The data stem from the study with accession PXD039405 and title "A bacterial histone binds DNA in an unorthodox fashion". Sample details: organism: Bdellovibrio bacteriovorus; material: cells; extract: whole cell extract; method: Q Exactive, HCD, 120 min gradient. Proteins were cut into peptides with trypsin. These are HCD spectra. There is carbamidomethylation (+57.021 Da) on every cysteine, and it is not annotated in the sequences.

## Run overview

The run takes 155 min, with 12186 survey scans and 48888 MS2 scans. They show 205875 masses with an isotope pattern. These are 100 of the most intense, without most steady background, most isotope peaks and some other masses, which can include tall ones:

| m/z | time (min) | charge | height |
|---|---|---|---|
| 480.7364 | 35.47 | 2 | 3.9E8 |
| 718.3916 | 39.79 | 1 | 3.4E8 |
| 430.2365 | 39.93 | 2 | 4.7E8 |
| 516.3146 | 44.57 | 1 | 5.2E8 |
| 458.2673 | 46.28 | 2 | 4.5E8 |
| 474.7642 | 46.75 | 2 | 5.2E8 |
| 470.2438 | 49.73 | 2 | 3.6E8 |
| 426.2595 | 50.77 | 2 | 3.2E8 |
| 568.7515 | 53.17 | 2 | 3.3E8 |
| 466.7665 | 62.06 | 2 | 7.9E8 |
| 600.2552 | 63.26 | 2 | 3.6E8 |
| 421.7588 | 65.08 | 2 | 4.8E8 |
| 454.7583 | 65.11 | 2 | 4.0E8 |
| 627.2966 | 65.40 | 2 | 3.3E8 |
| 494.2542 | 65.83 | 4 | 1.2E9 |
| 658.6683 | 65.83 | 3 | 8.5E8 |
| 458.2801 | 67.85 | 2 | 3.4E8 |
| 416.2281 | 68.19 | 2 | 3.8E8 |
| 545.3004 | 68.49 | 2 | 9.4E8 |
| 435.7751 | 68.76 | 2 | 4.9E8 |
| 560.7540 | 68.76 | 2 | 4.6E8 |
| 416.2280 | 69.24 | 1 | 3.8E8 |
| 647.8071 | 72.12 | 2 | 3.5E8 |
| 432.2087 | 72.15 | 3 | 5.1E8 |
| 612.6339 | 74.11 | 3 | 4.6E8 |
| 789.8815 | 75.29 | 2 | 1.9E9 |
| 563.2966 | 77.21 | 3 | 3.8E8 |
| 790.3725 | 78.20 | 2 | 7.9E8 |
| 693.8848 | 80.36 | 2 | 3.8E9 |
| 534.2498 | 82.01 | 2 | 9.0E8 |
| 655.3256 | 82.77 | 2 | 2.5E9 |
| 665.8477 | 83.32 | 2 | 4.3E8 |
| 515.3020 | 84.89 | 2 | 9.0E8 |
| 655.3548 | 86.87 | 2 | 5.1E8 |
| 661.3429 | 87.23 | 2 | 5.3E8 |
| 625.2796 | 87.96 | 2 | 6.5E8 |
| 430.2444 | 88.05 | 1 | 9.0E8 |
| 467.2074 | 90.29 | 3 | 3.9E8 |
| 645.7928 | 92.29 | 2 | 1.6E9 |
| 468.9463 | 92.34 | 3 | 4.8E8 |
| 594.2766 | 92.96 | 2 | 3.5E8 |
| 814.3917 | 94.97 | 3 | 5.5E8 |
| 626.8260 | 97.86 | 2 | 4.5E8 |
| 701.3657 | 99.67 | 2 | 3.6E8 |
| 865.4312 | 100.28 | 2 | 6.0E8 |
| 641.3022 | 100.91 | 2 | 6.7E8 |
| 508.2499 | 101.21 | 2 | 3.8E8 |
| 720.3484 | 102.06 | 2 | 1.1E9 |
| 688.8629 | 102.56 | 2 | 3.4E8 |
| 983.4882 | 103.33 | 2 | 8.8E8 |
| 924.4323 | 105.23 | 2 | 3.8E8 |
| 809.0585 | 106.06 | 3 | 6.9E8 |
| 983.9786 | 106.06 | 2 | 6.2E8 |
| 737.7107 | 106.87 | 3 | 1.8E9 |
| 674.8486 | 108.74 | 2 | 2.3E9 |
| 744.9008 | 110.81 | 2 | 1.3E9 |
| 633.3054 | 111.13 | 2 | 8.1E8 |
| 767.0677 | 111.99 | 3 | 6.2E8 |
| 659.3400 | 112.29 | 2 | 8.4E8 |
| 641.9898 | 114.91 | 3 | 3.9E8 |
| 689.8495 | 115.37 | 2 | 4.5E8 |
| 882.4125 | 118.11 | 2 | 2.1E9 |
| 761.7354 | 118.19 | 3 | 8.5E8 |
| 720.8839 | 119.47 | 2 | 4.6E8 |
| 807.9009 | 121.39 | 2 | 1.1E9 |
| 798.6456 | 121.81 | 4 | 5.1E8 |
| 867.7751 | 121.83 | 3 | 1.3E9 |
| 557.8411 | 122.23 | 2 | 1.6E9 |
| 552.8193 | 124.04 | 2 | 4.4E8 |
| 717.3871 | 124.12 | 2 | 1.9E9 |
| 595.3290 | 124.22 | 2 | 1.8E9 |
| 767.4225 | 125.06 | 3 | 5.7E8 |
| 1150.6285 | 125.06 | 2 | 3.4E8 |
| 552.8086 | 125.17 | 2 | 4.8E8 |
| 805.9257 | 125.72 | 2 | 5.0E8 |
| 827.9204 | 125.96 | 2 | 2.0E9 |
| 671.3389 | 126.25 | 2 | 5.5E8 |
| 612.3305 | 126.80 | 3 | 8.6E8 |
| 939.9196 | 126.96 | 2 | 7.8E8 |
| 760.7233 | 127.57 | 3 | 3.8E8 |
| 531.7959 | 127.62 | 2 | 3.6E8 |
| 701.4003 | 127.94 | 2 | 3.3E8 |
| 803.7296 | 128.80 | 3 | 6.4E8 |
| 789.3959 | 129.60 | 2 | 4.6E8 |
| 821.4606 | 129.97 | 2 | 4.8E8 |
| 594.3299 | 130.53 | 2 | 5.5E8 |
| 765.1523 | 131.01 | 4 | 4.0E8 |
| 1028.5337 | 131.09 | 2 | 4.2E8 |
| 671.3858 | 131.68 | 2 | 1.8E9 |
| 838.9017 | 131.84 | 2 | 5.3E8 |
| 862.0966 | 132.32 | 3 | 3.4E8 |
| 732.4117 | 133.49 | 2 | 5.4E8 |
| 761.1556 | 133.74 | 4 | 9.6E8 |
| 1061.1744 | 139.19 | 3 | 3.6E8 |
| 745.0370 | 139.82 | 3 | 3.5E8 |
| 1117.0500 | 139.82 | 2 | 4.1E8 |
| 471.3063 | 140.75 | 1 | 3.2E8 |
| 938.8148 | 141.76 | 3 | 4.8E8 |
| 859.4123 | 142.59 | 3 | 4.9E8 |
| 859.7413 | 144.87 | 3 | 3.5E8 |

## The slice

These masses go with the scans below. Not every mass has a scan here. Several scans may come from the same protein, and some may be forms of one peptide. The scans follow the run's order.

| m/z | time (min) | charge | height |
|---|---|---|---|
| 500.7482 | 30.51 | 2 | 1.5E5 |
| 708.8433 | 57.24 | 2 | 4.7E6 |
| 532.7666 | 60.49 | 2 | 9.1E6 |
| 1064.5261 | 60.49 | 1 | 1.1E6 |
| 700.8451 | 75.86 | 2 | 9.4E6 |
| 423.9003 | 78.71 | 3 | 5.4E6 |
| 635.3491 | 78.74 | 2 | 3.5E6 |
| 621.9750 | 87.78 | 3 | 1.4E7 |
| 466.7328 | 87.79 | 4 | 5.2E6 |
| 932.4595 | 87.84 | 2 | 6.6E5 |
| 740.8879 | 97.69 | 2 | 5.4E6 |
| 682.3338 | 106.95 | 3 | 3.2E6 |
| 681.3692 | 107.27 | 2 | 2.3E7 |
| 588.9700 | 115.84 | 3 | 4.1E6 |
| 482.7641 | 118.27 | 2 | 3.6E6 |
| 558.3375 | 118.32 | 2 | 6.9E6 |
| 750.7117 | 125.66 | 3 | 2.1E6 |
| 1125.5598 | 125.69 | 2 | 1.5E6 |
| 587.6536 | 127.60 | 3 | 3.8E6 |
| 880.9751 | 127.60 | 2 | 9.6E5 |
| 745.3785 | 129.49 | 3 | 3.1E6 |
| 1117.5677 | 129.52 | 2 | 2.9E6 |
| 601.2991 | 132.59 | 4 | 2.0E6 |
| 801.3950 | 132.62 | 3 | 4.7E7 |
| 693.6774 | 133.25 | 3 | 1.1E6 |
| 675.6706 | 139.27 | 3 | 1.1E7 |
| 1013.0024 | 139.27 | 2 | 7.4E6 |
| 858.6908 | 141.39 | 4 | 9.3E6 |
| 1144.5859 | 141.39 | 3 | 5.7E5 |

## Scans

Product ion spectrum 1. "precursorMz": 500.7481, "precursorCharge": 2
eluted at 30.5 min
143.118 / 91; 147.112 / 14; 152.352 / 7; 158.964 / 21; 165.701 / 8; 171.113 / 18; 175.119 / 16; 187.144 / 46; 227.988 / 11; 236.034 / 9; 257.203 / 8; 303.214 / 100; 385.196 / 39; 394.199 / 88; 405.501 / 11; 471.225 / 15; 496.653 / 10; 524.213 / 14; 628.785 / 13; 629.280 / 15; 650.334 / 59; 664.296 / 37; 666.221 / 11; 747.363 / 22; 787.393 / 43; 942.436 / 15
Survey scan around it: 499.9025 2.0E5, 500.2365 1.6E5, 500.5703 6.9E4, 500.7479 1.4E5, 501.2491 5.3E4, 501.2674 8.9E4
Ranking: no peptide assigned

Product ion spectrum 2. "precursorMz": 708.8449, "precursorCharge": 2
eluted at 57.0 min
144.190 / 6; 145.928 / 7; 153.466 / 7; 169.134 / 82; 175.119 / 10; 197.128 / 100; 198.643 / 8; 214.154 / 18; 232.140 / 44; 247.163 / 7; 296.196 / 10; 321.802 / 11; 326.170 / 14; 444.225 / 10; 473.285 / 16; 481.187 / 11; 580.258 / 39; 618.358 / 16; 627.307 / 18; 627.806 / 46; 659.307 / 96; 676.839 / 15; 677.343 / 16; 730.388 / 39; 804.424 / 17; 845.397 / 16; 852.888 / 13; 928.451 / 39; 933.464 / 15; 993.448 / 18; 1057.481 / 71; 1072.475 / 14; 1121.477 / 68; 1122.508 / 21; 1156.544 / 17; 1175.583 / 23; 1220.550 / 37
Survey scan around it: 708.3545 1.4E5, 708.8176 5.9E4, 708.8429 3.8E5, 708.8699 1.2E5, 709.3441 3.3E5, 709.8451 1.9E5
Ranking: {"VPVEM(ox)DQEQIGR": "near certain"}
Source protein: Magnesium transporter MgtE (mgtE, Q6MK67)
Fragment matches:
169.134 → a2
175.119 → y1
197.128 → b2
232.140 → y2
296.196 → b3
326.170 → internal PVE
473.285 → y4
627.307 → y11-CH4SO++
659.307 → y11++
676.839 → prec-CH4SO++
677.343 → prec-CH4SO++ isotope
730.388 → y6
845.397 → y7
928.451 → y8-CH4SO
1057.481 → y9-CH4SO
1072.475 → b9
1121.477 → y9
1220.550 → y10

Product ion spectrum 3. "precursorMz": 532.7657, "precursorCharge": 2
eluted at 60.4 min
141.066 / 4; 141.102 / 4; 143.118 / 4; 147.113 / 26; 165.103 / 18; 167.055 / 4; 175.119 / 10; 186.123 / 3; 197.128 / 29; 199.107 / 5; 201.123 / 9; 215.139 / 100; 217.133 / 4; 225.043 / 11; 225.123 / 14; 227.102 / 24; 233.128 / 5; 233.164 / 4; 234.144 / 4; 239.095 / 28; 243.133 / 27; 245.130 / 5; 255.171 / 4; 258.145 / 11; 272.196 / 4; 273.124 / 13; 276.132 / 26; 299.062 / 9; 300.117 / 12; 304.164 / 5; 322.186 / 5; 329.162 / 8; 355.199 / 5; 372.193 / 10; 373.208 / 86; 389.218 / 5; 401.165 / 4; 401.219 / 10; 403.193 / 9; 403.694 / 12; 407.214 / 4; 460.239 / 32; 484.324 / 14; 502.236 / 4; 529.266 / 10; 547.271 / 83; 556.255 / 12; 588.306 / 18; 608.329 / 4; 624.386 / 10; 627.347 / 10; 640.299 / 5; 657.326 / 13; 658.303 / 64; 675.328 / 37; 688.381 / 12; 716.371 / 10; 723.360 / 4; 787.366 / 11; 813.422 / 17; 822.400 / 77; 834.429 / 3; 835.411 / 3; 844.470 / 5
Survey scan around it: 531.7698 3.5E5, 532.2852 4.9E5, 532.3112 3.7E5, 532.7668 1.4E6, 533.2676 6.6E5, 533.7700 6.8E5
Ranking: {"ELFQSSPEK": "near certain"}
Source protein: Magnesium transporter MgtE (mgtE, Q6MK67)
Fragment matches:
147.113 → y1
199.107 → internal PE-CO
215.139 → a2
225.123 → b2-H2O
227.102 → internal PE
243.133 → b2
258.145 → y2-H2O
276.132 → internal FQ
329.162 → y6-H2O++
355.199 → y3-H2O
372.193 → b3-H2O
373.208 → y3
389.218 → internal LFQ
401.165 → internal SSPE
403.193 → y7-NH3++
460.239 → y4
529.266 → y5-H2O
547.271 → y5
658.303 → y6-NH3
675.328 → y6
822.400 → y7
Another precursor seems to contribute: ISHM(ox)ALLPQGQVER [z=3] - y1 175.119, b2 201.123, b5 556.255, y5 588.306, y6 716.371, y7 813.422

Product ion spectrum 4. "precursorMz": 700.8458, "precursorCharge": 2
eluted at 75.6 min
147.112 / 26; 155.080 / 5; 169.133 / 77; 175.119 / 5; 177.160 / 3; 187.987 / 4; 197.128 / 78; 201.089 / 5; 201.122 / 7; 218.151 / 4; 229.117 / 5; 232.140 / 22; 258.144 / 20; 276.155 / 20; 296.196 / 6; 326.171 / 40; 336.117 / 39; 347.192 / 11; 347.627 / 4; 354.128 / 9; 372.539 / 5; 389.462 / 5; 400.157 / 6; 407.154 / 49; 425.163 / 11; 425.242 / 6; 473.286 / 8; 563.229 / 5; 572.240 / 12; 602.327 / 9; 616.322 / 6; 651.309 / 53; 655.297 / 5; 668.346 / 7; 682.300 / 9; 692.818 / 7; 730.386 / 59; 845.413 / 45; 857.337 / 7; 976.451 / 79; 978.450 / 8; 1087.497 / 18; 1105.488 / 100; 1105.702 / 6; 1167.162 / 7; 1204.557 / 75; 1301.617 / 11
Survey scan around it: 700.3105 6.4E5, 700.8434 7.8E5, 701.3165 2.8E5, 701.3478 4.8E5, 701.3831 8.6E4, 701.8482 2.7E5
Against scan 2, the neutral mass is about 16.00 Da lighter. The peaks in common include that scan's b2, b3, y1, y2, y4, y6 and y7. Moved by the same mass, divided by the ion's charge: scan 2's y9 to 1105.488, y10 to 1204.557, y11++ to 651.309.
Ranking: {"VPVEMDQEQIGR": "near certain"}
Source protein: Magnesium transporter MgtE (mgtE, Q6MK67)
Fragment matches:
169.133 → a2
175.119 → y1
197.128 → b2
201.122 → internal VE-CO
229.117 → internal VE
232.140 → y2
296.196 → b3
326.171 → internal PVE
425.242 → b4
473.286 → y4
572.240 → internal PVEMD
602.327 → y5
651.309 → y11++
730.386 → y6
845.413 → y7
976.451 → y8
1087.497 → y9-H2O
1105.488 → y9
1204.557 → y10
1301.617 → y11

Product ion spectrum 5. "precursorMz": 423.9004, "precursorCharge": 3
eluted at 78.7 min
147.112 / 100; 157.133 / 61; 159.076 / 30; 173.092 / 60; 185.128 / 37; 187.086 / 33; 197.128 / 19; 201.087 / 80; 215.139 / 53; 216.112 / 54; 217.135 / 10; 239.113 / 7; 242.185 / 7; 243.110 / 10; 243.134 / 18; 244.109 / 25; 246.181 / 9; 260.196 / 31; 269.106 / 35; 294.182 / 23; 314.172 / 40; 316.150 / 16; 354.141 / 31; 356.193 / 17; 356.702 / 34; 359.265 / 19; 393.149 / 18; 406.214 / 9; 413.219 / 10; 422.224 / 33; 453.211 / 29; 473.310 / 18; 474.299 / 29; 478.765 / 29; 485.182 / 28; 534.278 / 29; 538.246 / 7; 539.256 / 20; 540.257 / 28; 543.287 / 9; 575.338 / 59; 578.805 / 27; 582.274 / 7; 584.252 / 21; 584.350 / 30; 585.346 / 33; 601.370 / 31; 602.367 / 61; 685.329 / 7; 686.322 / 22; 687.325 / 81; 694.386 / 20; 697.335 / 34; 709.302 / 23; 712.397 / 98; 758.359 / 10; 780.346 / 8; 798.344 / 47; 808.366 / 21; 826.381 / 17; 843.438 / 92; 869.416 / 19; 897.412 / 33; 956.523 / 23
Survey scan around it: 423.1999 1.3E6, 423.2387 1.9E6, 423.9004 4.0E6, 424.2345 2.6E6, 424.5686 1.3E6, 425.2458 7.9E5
Ranking: {"IAEIMHTDVLK": "near certain"}
Source protein: Magnesium transporter MgtE (mgtE, Q6MK67)
Fragment matches:
147.112 → y1
157.133 → a2
185.128 → b2
242.185 → y2-H2O
260.196 → y2
314.172 → b3
316.150 → internal TDV
354.141 → internal HTD
356.702 → y6++
359.265 → y3
413.219 → y7-H2O++
422.224 → y7++
453.211 → internal HTDV
478.765 → y8++
485.182 → internal MHTD
534.278 → y9-H2O++
543.287 → y9++
575.338 → y5
578.805 → y10++
694.386 → y6-H2O
712.397 → y6
843.438 → y7
956.523 → y8

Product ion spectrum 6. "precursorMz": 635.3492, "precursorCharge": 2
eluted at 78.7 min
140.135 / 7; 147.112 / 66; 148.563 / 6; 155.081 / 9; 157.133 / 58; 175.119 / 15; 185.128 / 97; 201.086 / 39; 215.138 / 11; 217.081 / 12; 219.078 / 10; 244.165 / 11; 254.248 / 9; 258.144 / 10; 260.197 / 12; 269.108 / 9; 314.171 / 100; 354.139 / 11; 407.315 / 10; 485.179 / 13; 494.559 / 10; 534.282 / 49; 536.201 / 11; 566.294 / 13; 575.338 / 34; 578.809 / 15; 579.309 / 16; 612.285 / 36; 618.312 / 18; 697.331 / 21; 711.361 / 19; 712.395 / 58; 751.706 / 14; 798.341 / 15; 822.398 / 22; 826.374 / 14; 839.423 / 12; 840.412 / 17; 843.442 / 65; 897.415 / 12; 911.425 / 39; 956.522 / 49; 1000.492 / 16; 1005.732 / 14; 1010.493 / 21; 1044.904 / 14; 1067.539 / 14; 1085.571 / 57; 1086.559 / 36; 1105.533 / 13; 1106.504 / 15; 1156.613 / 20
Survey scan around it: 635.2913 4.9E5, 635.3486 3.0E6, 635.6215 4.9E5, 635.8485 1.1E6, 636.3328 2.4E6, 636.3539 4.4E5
The same neutral mass as scan 5, at another charge and at about the same time. Shared peaks include that scan's b3, y1, y2, y5, y6, y7, y8 and y10++.
Ranking: {"IAEIMHTDVLK": "near certain"}
Source protein: Magnesium transporter MgtE (mgtE, Q6MK67)
Fragment matches:
147.112 → y1
157.133 → a2
185.128 → b2
201.086 → internal AE
217.081 → internal TD
260.197 → y2
269.108 → internal MH
314.171 → b3
354.139 → internal HTD
485.179 → internal MHTD
534.282 → y9-H2O++
575.338 → y5
578.809 → y10++
579.309 → y10++ isotope
712.395 → y6
843.442 → y7
911.425 → b8
956.522 → y8
1010.493 → b9
1067.539 → y9-H2O
1085.571 → y9
1156.613 → y10

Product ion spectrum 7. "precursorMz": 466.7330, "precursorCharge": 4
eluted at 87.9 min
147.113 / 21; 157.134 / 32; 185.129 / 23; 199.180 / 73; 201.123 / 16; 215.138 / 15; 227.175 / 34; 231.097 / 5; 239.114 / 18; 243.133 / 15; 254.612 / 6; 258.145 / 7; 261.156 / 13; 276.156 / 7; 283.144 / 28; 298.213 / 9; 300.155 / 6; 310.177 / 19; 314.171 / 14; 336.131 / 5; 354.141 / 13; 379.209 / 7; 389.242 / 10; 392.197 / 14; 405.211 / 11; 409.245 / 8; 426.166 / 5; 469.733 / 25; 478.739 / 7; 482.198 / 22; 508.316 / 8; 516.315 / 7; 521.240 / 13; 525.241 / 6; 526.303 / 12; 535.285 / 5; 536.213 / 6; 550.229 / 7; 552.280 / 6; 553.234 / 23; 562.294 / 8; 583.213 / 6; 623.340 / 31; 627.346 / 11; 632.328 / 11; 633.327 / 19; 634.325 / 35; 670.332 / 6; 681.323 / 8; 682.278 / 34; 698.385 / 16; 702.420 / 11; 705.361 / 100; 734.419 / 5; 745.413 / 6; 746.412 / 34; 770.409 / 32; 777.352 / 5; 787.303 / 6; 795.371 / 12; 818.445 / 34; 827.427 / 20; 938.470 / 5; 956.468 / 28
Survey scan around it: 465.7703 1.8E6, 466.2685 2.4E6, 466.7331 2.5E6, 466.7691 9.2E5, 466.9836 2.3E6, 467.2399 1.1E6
Ranking: {"THDQAELIEEATHLEK": "near certain"}
Source protein: Magnesium transporter MgtE (mgtE, Q6MK67)
Fragment matches:
147.113 → y1
239.114 → b2
258.145 → y2-H2O
276.156 → y2
314.171 → y5++
336.131 → b3-H2O
354.141 → b3
389.242 → y3
405.211 → y7-H2O++
469.733 → y8-H2O++
478.739 → y8++
482.198 → b4
525.241 → a5
526.303 → y4
535.285 → y9++
536.213 → b5-NH3
553.234 → b5
627.346 → y5
682.278 → b6
698.385 → y6
777.352 → b7-H2O
795.371 → b7
827.427 → y7
938.470 → y8-H2O
956.468 → y8

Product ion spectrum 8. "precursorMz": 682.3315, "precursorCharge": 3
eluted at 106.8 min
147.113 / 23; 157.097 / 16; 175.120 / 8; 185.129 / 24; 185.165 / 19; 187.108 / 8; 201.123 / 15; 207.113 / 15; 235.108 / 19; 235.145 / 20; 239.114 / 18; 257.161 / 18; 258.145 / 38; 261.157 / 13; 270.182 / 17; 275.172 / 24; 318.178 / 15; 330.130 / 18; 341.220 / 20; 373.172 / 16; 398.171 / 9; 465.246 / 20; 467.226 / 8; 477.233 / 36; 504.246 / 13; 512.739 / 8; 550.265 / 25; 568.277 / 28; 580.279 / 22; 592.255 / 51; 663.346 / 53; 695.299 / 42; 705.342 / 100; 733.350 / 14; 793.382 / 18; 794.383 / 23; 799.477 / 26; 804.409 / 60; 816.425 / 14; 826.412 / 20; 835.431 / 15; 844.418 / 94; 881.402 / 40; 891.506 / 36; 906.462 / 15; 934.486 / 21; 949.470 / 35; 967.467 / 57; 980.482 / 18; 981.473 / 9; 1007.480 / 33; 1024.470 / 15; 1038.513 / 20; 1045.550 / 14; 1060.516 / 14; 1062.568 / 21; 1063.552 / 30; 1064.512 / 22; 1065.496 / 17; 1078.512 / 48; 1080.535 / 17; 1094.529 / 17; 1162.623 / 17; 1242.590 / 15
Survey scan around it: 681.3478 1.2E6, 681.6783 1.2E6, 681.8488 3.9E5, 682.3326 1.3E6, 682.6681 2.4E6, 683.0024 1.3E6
Ranking: {"THVETIYYAYVLDSDQK": "near certain"}
Source protein: Magnesium transporter MgtE (mgtE, Q6MK67)
Fragment matches:
147.113 → y1
207.113 → internal YA-CO
235.108 → internal YA
239.114 → b2
257.161 → y2-H2O
258.145 → y2-NH3
275.172 → y2
373.172 → y3-NH3
398.171 → internal YYA
467.226 → b4
477.233 → y4
504.246 → b8++
550.265 → b5-H2O
568.277 → b5
592.255 → y5
663.346 → b6-H2O
705.342 → y6
804.409 → y7
816.425 → a7
826.412 → b7-H2O
844.418 → b7
949.470 → y8-H2O
967.467 → y8
1007.480 → b8
1038.513 → y9
1060.516 → b9-H2O
1078.512 → b9

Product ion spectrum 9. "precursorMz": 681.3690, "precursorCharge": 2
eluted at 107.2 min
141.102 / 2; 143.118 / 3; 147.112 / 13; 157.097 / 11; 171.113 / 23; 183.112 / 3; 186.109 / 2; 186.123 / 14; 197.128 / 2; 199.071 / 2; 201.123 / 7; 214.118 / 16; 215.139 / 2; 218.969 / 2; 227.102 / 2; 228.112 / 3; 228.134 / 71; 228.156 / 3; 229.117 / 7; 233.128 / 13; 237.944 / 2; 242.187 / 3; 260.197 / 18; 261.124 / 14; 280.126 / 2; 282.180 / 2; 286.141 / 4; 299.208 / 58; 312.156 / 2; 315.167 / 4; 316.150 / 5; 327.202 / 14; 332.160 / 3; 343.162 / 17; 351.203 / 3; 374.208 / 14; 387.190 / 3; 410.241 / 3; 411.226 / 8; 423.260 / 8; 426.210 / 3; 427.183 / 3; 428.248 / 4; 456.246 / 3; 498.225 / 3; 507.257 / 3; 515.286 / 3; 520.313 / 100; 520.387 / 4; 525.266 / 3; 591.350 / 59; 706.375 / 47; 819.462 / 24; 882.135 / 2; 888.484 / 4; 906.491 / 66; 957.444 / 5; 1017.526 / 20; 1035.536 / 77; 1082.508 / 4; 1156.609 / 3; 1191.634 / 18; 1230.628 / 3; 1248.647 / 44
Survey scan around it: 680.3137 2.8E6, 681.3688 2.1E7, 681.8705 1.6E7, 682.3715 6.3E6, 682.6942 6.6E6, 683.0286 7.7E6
Ranking: {"IGGVESLDAPYLK": "near certain"}
Source protein: Magnesium transporter MgtE (mgtE, Q6MK67)
Fragment matches:
143.118 → a2
147.112 → y1
157.097 → internal GV
171.113 → b2
183.112 → internal SL-H2O
201.123 → internal SL
214.118 → internal GGV
228.134 → b3
229.117 → internal VE
233.128 → internal PY-CO
242.187 → y2-H2O
260.197 → y2
261.124 → internal PY
286.141 → internal GVE
299.208 → a4
316.150 → internal VES
327.202 → b4
332.160 → internal APY
343.162 → internal GGVE
374.208 → internal PYL
387.190 → internal SLDA
423.260 → y3
428.248 → a5
456.246 → b5
520.313 → y4
525.266 → b6-H2O
591.350 → y5
706.375 → y6
819.462 → y7
888.484 → y8-H2O
906.491 → y8
1017.526 → y9-H2O
1035.536 → y9
1191.634 → y11
1230.628 → y12-H2O
1248.647 → y12

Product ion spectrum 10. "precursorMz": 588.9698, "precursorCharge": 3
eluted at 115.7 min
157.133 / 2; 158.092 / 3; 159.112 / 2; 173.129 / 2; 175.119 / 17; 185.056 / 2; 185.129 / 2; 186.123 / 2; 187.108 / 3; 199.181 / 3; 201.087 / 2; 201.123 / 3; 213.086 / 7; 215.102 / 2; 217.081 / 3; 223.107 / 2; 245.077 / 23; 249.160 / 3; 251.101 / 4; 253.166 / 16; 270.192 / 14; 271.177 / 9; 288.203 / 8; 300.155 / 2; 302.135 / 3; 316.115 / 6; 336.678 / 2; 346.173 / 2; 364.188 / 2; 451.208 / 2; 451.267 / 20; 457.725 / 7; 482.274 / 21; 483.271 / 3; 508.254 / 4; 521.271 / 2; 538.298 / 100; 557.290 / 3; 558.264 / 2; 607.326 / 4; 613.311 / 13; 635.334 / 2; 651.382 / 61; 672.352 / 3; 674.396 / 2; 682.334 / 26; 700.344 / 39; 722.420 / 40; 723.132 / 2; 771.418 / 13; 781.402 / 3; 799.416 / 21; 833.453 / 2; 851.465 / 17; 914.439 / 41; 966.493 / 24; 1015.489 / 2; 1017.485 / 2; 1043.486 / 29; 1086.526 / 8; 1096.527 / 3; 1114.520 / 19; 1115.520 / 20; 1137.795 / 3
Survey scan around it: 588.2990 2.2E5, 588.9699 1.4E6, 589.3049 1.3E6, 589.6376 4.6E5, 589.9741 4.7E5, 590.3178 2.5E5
Ranking: {"LRPDMSVDEAISYIR": "near certain"}
Source protein: Magnesium transporter MgtE (mgtE, Q6MK67)
Fragment matches:
157.133 → internal AI-CO
158.092 → y1-NH3
159.112 → internal SV-CO
173.129 → internal IS-CO
175.119 → y1
185.129 → internal AI
187.108 → internal SV
201.087 → internal EA
201.123 → internal IS
213.086 → internal PD
215.102 → internal VD
217.081 → internal DE-CO
223.107 → internal SY-CO
245.077 → internal DE
251.101 → internal SY
253.166 → b2-NH3
270.192 → b2
271.177 → y2-NH3
288.203 → y2
302.135 → internal SVD
316.115 → internal DEA
346.173 → internal ISY-H2O
364.188 → internal ISY
451.267 → y3
457.725 → b8++
482.274 → b4
521.271 → y4-NH3
538.298 → y4
613.311 → b5
651.382 → y5
672.352 → a6
682.334 → b6-H2O
700.344 → b6
722.420 → y6
771.418 → a7
781.402 → b7-H2O
799.416 → b7
833.453 → y7-H2O
851.465 → y7
914.439 → b8
966.493 → y8
1015.489 → a9
1043.486 → b9
1086.526 → a10
1114.520 → b10
1115.520 → b10 isotope

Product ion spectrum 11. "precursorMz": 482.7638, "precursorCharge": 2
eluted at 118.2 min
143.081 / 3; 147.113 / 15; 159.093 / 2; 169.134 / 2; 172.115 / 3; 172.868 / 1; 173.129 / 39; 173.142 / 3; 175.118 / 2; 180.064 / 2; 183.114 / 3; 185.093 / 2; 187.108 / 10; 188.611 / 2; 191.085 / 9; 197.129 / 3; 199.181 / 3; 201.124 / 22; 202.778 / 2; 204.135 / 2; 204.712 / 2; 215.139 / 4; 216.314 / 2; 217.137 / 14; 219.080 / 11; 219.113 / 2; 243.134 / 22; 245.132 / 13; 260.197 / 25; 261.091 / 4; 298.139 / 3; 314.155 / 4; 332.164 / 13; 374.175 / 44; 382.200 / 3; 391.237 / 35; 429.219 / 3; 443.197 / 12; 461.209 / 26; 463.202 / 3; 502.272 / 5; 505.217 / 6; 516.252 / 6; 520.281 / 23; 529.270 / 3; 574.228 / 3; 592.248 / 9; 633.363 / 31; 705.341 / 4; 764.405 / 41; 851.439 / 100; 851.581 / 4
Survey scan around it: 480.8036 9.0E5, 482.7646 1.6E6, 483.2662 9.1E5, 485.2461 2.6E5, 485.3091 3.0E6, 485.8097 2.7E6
Ranking: {"ISMLEMLK": "likely", "ISMLEMIK": "long shot"}
Source protein: Magnesium transporter MgtE (mgtE, Q6MK67)
Fragment matches, assuming the first:
147.113 → y1
173.129 → a2
183.114 → b2-H2O
191.085 → internal SM-CO
201.124 → b2
215.139 → internal LE-CO
217.137 → internal ML-CO
219.080 → internal SM
243.134 → internal LE
245.132 → internal ML
260.197 → y2
261.091 → internal EM
314.155 → b3-H2O
332.164 → b3
374.175 → internal MLE
391.237 → y3
461.209 → internal SMLE
502.272 → y4-H2O
505.217 → internal MLEM
520.281 → y4
633.363 → y5
764.405 → y6
851.439 → y7

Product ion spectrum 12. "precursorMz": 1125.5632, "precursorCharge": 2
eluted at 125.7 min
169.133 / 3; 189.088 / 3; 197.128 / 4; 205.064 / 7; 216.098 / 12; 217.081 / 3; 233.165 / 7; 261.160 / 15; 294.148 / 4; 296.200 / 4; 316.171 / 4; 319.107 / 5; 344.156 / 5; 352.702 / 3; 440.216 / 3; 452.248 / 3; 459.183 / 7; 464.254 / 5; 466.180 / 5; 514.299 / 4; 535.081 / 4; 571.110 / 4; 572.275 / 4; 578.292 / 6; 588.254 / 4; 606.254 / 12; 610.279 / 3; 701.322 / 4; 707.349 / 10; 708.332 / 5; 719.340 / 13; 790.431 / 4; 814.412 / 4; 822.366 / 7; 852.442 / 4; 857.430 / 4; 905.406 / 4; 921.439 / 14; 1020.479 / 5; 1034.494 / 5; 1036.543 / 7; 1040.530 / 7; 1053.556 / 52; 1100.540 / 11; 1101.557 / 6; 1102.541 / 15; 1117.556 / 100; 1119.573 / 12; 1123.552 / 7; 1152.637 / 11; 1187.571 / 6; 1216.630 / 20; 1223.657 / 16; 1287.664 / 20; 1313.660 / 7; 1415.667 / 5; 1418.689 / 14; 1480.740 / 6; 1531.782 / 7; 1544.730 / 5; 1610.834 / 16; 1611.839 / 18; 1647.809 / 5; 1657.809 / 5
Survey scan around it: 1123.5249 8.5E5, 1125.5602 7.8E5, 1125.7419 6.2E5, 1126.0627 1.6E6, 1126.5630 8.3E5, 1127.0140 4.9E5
Ranking: {"IFSQQDLMAVPVVDENGIM(ox)K": "near certain"}
Source protein: Magnesium transporter MgtE (mgtE, Q6MK67)
Fragment matches:
169.133 → internal VP-CO
197.128 → internal VP
216.098 → internal SQ
233.165 → a2
261.160 → b2
294.148 → y2
316.171 → internal LMA
344.156 → internal SQQ
459.183 → internal SQQD
464.254 → y4
514.299 → y5-CH4SO
578.292 → y5
701.322 → b6-H2O
707.349 → y6
719.340 → b6
814.412 → b7-H2O
822.366 → y7
921.439 → y8
1034.494 → b9
1053.556 → y10-CH4SO
1100.540 → y10-NH3
1117.556 → y10
1216.630 → y11
1223.657 → y12-CH4SO
1287.664 → y12
1418.689 → y13
1531.782 → y14

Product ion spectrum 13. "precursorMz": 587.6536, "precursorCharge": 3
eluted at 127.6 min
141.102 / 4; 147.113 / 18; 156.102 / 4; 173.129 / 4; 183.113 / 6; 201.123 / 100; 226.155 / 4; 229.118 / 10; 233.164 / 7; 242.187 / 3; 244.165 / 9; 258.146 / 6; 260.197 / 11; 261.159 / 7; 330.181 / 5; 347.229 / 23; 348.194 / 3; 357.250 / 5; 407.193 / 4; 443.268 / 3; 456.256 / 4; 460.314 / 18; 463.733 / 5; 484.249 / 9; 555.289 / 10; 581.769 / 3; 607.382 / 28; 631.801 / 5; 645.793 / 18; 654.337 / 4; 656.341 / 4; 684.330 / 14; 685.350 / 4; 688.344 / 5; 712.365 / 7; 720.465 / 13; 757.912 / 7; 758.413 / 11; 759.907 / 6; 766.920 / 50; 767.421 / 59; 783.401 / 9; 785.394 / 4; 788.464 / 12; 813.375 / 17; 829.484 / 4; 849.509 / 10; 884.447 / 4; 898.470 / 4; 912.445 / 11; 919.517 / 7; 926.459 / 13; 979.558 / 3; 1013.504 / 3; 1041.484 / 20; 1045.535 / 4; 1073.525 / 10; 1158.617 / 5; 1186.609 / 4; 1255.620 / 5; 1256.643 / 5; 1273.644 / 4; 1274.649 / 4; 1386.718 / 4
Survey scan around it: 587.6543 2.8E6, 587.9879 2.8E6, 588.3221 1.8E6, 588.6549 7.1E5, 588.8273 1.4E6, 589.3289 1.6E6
Ranking: {"DLPRTEAEELFLSLK": "near certain"}
Source protein: Magnesium transporter MgtE (mgtE, Q6MK67)
Fragment matches:
147.113 → y1
201.123 → a2
229.118 → b2
233.164 → internal LF-CO
242.187 → y2-H2O
260.197 → y2
261.159 → internal LF
330.181 → internal FLS-H2O
347.229 → y3
348.194 → internal FLS
460.314 → y4
484.249 → internal PRTE
555.289 → internal PRTEA
607.382 → y5
684.330 → internal PRTEAE
712.365 → b6
720.465 → y6
757.912 → y13-H2O++
758.413 → y13-NH3++
766.920 → y13++
767.421 → y13++ isotope
783.401 → b7
849.509 → y7
884.447 → a8
912.445 → b8
1041.484 → b9

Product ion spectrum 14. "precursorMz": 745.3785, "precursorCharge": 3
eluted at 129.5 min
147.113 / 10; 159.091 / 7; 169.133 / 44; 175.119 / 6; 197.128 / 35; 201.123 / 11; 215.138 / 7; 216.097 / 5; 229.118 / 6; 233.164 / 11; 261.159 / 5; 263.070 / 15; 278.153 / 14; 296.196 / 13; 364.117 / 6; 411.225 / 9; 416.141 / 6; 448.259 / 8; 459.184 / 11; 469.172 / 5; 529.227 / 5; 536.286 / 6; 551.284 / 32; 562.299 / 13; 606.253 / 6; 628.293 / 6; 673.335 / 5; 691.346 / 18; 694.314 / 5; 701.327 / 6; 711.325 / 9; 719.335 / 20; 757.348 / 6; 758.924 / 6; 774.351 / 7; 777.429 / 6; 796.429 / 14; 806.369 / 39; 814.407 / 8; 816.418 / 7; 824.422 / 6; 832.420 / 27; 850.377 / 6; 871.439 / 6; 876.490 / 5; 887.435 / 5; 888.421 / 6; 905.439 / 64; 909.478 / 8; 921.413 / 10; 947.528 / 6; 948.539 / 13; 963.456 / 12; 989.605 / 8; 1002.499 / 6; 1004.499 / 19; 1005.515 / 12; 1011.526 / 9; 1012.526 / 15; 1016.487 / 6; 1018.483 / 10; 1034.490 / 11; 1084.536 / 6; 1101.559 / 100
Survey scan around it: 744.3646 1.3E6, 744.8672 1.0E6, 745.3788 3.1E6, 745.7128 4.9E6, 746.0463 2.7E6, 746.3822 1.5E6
Compared with scan 12, this peptide measures about 16.00 Da lighter. Recurring here: scan 12's b2, b6 and b9. Moved by the same mass: scan 12's y2 to 278.153, y4 to 448.259, y5 to 562.299, y6 to 691.346, y7 to 806.369.
Ranking: {"IFSQQDLMAVPVVDENGIMK": "near certain"}
Source protein: Magnesium transporter MgtE (mgtE, Q6MK67)
Fragment matches:
147.113 → y1
169.133 → internal VP-CO
197.128 → internal VP
201.123 → internal DL-CO
216.097 → internal SQ
229.118 → internal DL
233.164 → a2
261.159 → b2
278.153 → y2
296.196 → internal VPV
411.225 → internal PVVD
416.141 → internal DENG
448.259 → y4
459.184 → internal SQQD
551.284 → y10++
562.299 → y5
673.335 → y6-H2O
691.346 → y6
701.327 → b6-H2O
719.335 → b6
806.369 → y7
814.407 → b7-H2O
832.420 → b7
887.435 → y8-H2O
888.421 → y8-NH3
905.439 → y8
963.456 → b8
1004.499 → y9
1016.487 → b9-H2O
1034.490 → b9
1084.536 → y10-NH3
1101.559 → y10

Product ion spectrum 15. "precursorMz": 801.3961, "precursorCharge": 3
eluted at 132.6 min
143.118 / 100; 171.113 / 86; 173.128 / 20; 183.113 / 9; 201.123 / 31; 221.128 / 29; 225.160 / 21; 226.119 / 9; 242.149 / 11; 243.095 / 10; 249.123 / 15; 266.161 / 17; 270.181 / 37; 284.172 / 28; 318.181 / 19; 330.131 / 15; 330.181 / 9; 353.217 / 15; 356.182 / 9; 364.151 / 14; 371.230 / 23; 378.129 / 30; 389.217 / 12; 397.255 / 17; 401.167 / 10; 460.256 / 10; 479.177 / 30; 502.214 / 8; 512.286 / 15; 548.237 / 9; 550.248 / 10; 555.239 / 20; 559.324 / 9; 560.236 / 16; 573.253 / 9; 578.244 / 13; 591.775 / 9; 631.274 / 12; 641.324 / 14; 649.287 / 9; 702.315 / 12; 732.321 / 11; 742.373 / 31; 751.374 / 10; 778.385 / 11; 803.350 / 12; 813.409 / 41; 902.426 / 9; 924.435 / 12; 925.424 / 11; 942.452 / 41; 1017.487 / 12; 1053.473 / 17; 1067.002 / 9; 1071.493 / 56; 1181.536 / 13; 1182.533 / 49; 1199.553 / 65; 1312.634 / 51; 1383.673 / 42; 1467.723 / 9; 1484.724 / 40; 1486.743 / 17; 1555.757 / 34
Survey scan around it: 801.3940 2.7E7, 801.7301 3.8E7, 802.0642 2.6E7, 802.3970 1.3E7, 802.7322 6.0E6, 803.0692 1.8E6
Ranking: {"GIVTFDDVATAIQEEATEDIHK": "near certain"}
Source protein: Magnesium transporter MgtE (mgtE, Q6MK67)
Fragment matches:
143.118 → a2
171.113 → b2
173.128 → internal VT-CO
183.113 → internal VT-H2O
201.123 → internal VT
221.128 → internal TF-CO
242.149 → internal IQ
249.123 → internal TF
266.161 → y2-H2O
270.181 → b3
284.172 → y2
330.131 → internal DDV
353.217 → b4-H2O
364.151 → internal TFD
371.230 → b4
378.129 → internal FDD
397.255 → y3
401.167 → internal DDVA
479.177 → internal TFDD
512.286 → y4
641.324 → y5
742.373 → y6
778.385 → y14++
813.409 → y7
924.435 → y8-H2O
925.424 → y8-NH3
942.452 → y8
1067.002 → y19++
1071.493 → y9
1181.536 → y10-H2O
1182.533 → y10-NH3
1199.553 → y10
1312.634 → y11
1383.673 → y12
1484.724 → y13
1555.757 → y14

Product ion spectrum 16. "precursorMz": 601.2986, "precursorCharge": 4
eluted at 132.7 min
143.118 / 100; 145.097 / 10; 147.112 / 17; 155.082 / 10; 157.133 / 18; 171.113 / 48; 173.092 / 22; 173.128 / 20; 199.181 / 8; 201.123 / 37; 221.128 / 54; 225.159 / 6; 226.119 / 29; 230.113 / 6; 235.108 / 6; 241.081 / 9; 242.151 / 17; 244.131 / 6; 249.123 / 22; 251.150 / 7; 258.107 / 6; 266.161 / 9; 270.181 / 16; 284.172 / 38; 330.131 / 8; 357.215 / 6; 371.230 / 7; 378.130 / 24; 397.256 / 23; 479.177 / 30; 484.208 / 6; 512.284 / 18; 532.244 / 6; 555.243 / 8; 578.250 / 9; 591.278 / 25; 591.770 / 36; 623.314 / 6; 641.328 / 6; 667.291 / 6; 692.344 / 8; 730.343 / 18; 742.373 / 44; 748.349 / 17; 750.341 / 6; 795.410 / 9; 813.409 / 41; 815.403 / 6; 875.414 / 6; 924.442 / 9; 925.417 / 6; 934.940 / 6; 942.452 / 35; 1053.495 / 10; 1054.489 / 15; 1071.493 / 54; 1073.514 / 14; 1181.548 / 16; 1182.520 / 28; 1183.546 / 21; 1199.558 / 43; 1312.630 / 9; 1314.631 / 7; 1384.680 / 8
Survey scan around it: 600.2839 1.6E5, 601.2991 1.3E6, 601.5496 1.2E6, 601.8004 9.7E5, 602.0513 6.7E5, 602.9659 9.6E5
The same neutral mass as scan 15, in a different charge state and at about the same time. The peaks in common include scan 15's y4, y5, y6, y7, y8, y9, y10 and y11.
Ranking: {"GIVTFDDVATAIQEEATEDIHK": "near certain"}
Source protein: Magnesium transporter MgtE (mgtE, Q6MK67)
Fragment matches:
143.118 → a2
145.097 → internal AT-CO
147.112 → y1
155.082 → internal AT-H2O
171.113 → b2
173.092 → internal AT
173.128 → internal VT-CO
201.123 → internal VT
221.128 → internal TF-CO
226.119 → internal ATA-H2O
230.113 → internal QE-CO
242.151 → internal IQ
244.131 → internal ATA
249.123 → internal TF
251.150 → internal IH
258.107 → internal QE
266.161 → y2-H2O
270.181 → b3
284.172 → y2
330.131 → internal DDV
357.215 → internal ATAI
371.230 → b4
378.130 → internal FDD
397.256 → y3
479.177 → internal TFDD
512.284 → y4
591.278 → y10-H2O++
591.770 → y10-NH3++
623.314 → y5-H2O
641.328 → y5
692.344 → y12++
730.343 → b7-H2O
742.373 → y6
748.349 → b7
795.410 → y7-H2O
813.409 → y7
924.442 → y8-H2O
925.417 → y8-NH3
942.452 → y8
1053.495 → y9-H2O
1071.493 → y9
1181.548 → y10-H2O
1182.520 → y10-NH3
1199.558 → y10
1312.630 → y11

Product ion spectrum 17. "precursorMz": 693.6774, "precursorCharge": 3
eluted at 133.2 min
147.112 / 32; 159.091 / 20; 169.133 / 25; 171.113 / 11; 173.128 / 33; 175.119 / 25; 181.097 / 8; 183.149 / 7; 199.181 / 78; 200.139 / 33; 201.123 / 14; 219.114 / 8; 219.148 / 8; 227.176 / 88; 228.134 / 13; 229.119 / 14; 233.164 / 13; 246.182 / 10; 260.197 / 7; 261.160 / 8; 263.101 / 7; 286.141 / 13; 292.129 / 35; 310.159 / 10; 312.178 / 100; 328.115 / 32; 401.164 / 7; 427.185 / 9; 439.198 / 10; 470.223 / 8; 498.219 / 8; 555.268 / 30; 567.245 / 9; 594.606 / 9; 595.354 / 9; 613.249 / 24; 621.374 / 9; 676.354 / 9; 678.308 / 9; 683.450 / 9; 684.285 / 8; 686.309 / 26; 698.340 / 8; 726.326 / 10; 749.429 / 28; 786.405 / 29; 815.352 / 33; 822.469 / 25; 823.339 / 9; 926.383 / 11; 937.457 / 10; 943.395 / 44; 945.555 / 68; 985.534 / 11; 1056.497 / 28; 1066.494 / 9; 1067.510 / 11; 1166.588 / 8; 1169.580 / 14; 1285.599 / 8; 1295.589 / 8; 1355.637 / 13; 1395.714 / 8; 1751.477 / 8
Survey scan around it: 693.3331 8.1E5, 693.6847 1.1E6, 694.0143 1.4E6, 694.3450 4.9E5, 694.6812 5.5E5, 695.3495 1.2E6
Ranking: {"LLAPDDVADLIQEMGADHR": "near certain"}
Source protein: Magnesium transporter MgtE (mgtE, Q6MK67)
Fragment matches:
175.119 → y1
199.181 → a2
227.176 → b2
286.141 → internal DVA
312.178 → y2
328.115 → internal PDD
427.185 → internal PDDV
498.219 → internal PDDVA
555.268 → y5
613.249 → internal PDDVAD
686.309 → y6
815.352 → y7
926.383 → y8-NH3
943.395 → y8
1056.497 → y9
1169.580 → y10
1355.637 → y12

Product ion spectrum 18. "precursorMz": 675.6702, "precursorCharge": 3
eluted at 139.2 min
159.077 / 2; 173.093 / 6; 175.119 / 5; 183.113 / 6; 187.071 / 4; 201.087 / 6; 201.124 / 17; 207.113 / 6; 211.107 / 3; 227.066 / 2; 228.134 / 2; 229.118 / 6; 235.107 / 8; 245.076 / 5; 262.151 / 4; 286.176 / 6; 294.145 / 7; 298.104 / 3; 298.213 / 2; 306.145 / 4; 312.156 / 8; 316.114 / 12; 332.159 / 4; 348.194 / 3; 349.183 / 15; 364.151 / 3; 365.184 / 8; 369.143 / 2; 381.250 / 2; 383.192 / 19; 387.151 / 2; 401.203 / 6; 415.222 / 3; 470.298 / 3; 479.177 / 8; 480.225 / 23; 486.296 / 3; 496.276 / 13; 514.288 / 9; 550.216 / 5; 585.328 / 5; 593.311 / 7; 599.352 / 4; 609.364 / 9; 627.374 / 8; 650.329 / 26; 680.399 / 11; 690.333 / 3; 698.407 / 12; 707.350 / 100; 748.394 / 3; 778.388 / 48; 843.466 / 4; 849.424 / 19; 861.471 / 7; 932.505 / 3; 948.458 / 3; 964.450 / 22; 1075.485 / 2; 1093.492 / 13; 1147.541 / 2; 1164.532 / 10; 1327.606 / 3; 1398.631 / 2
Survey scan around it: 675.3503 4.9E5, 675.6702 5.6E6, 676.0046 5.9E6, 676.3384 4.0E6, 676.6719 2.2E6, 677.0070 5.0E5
Ranking: {"EVTALLAYAEDAAGGLMSSR": "near certain"}
Source protein: Magnesium transporter MgtE (mgtE, Q6MK67)
Fragment matches:
159.077 → internal DA-CO
173.093 → internal TA
175.119 → y1
187.071 → internal DA
201.087 → internal AE
201.124 → a2
207.113 → internal AY-CO
211.107 → b2-H2O
227.066 → internal ED-H2O
228.134 → internal GGL
229.118 → b2
235.107 → internal AY
245.076 → internal ED
262.151 → y2
286.176 → internal TAL
298.104 → internal AED-H2O
298.213 → internal ALL
306.145 → internal AYA
312.156 → b3-H2O
316.114 → internal AED
332.159 → y3-NH3
348.194 → internal LAY
349.183 → y3
364.151 → internal YAE
383.192 → b4-H2O
387.151 → internal AEDA
401.203 → b4
479.177 → internal YAED
480.225 → y4
486.296 → a5
496.276 → b5-H2O
514.288 → b5
593.311 → y5
609.364 → b6-H2O
627.374 → b6
650.329 → y6
680.399 → b7-H2O
698.407 → b7
707.350 → y7
778.388 → y8
843.466 → b8-H2O
849.424 → y9
861.471 → b8
932.505 → b9
964.450 → y10
1075.485 → y11-H2O
1093.492 → y11
1164.532 → y12
1327.606 → y13
1398.631 → y14

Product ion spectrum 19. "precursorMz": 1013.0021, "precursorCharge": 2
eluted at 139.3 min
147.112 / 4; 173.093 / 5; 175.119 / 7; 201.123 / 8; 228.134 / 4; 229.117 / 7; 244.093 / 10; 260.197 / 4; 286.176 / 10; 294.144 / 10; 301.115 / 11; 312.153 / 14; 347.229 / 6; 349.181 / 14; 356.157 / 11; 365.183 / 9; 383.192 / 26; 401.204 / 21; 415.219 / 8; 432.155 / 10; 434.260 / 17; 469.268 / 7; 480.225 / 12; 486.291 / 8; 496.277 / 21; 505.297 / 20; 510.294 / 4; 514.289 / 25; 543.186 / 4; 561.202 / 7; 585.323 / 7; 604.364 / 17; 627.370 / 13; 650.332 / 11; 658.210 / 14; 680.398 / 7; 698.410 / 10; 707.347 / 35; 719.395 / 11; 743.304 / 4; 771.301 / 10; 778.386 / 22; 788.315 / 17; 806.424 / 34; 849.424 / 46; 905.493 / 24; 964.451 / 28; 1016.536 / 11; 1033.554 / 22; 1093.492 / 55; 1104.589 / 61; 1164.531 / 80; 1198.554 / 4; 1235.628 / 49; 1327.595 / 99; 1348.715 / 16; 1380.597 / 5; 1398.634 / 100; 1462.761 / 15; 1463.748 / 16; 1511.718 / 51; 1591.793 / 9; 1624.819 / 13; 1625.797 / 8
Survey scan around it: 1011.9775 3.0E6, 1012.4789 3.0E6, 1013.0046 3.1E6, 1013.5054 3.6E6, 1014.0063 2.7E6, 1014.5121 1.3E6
The same neutral mass as scan 18, at another charge and at about the same time. Recurring here: that scan's y7, y8, y9, y10, y11, y12, y13 and y14.
Ranking: {"EVTALLAYAEDAAGGLMSSR": "near certain"}
Source protein: Magnesium transporter MgtE (mgtE, Q6MK67)
Fragment matches:
173.093 → internal TA
175.119 → y1
201.123 → a2
228.134 → internal GGL
229.117 → b2
286.176 → internal TAL
312.153 → b3-H2O
349.181 → y3
383.192 → b4-H2O
401.204 → b4
480.225 → y4
486.291 → a5
496.277 → b5-H2O
514.289 → b5
627.370 → b6
650.332 → y6
680.398 → b7-H2O
698.410 → b7
707.347 → y7
778.386 → y8
849.424 → y9
964.451 → y10
1093.492 → y11
1164.531 → y12
1327.595 → y13
1398.634 → y14
1511.718 → y15
1624.819 → y16
Another precursor seems to contribute: DGAGMENLMAQVSDVASSLK [z=2] - y1 147.112, b3 244.093, y2 260.197, b4 301.115, y3 347.229, b5 432.155, y4 434.260, y5 505.297, y6 604.364, y7 719.395, y8 806.424, y9 905.493, y10 1033.554, y11 1104.589, y12 1235.628, y13 1348.715, y14 1462.761, y15 1591.793

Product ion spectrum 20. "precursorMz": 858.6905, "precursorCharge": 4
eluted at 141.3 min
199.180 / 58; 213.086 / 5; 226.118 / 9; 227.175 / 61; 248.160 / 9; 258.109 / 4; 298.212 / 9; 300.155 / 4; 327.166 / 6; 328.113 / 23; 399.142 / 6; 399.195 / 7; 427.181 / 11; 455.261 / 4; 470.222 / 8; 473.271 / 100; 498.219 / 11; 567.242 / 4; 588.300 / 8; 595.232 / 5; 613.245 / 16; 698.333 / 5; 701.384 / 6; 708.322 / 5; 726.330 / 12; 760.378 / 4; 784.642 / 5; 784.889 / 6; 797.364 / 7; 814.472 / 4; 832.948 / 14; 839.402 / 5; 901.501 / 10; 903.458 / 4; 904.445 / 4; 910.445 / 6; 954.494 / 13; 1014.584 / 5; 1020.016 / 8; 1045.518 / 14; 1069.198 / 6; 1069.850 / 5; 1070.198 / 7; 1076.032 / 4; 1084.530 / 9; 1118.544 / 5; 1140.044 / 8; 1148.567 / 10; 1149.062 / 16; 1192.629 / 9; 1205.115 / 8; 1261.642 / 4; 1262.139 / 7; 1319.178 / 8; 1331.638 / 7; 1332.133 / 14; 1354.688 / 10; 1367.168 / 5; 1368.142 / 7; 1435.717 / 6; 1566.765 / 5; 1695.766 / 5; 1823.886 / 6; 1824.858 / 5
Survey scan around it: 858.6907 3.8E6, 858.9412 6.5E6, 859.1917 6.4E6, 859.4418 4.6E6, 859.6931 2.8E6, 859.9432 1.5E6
Ranking: {"LLAPDDVADLIQEMGADHREDILSLLDPQTK": "near certain"}
Source protein: Magnesium transporter MgtE (mgtE, Q6MK67)
Fragment matches:
199.180 → a2
213.086 → internal PD
226.118 → internal PQ
227.175 → b2
248.160 → y2
258.109 → internal QE
298.212 → b3
300.155 → internal ADL
327.166 → internal PQT
328.113 → internal PDD
427.181 → internal PDDV
455.261 → y4-H2O
473.271 → y4
498.219 → internal PDDVA
588.300 → y5
613.245 → internal PDDVAD
701.384 → y6
814.472 → y7
832.948 → y14++
901.501 → y8
903.458 → y24+++
910.445 → b9
954.494 → y17++
1014.584 → y9
1020.016 → y18++
1045.518 → y28+++
1069.198 → y29+++
1076.032 → y19-NH3++
1084.530 → y19++
1140.044 → y20-NH3++
1148.567 → y20++
1149.062 → y20++ isotope
1205.115 → y21++
1261.642 → y22++
1262.139 → y22++ isotope
1319.178 → y23++
1354.688 → y24++

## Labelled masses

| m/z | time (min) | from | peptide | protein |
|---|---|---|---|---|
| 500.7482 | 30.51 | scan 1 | unlabelled | - |
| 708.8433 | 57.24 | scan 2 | VPVEM(ox)DQEQIGR | mgtE |
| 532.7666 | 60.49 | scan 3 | ELFQSSPEK | mgtE |
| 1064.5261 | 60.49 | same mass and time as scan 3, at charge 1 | ELFQSSPEK | mgtE |
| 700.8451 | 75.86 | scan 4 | VPVEMDQEQIGR | mgtE |
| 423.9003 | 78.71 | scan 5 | IAEIMHTDVLK | mgtE |
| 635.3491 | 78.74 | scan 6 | IAEIMHTDVLK | mgtE |
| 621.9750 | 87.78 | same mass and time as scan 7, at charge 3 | THDQAELIEEATHLEK | mgtE |
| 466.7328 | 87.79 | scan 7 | THDQAELIEEATHLEK | mgtE |
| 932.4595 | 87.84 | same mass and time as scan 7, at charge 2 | THDQAELIEEATHLEK | mgtE |
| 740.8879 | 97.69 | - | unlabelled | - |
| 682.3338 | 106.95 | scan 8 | THVETIYYAYVLDSDQK | mgtE |
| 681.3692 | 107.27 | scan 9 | IGGVESLDAPYLK | mgtE |
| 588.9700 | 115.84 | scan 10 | LRPDMSVDEAISYIR | mgtE |
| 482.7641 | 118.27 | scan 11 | ISMLEMLK (I or L uncertain) | mgtE |
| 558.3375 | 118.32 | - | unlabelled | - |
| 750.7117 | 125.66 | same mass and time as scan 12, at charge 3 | IFSQQDLMAVPVVDENGIM(ox)K | mgtE |
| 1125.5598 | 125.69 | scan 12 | IFSQQDLMAVPVVDENGIM(ox)K | mgtE |
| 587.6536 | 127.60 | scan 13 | DLPRTEAEELFLSLK | mgtE |
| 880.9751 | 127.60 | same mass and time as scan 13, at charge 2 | DLPRTEAEELFLSLK | mgtE |
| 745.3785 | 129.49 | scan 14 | IFSQQDLMAVPVVDENGIMK | mgtE |
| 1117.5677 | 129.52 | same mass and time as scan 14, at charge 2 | IFSQQDLMAVPVVDENGIMK | mgtE |
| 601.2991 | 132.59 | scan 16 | GIVTFDDVATAIQEEATEDIHK | mgtE |
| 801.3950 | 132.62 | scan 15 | GIVTFDDVATAIQEEATEDIHK | mgtE |
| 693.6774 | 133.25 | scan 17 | LLAPDDVADLIQEMGADHR | mgtE |
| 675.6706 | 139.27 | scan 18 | EVTALLAYAEDAAGGLMSSR | mgtE |
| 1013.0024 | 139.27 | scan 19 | EVTALLAYAEDAAGGLMSSR | mgtE |
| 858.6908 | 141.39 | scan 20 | LLAPDDVADLIQEMGADHREDILSLLDPQTK | mgtE |
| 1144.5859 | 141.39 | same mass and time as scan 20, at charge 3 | LLAPDDVADLIQEMGADHREDILSLLDPQTK | mgtE |

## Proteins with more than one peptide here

- Scans 2, 3, 4, 5, 6, 7, 8, 9, 10, 11, 12, 13, 14, 15, 16, 17, 18, 19 and 20: 14 peptides of Magnesium transporter MgtE (mgtE, Q6MK67). These scans cover residues 39-69, 75-105, 107-126, 130-144, 149-165, 174-182 and 184-269 of its 447 residues.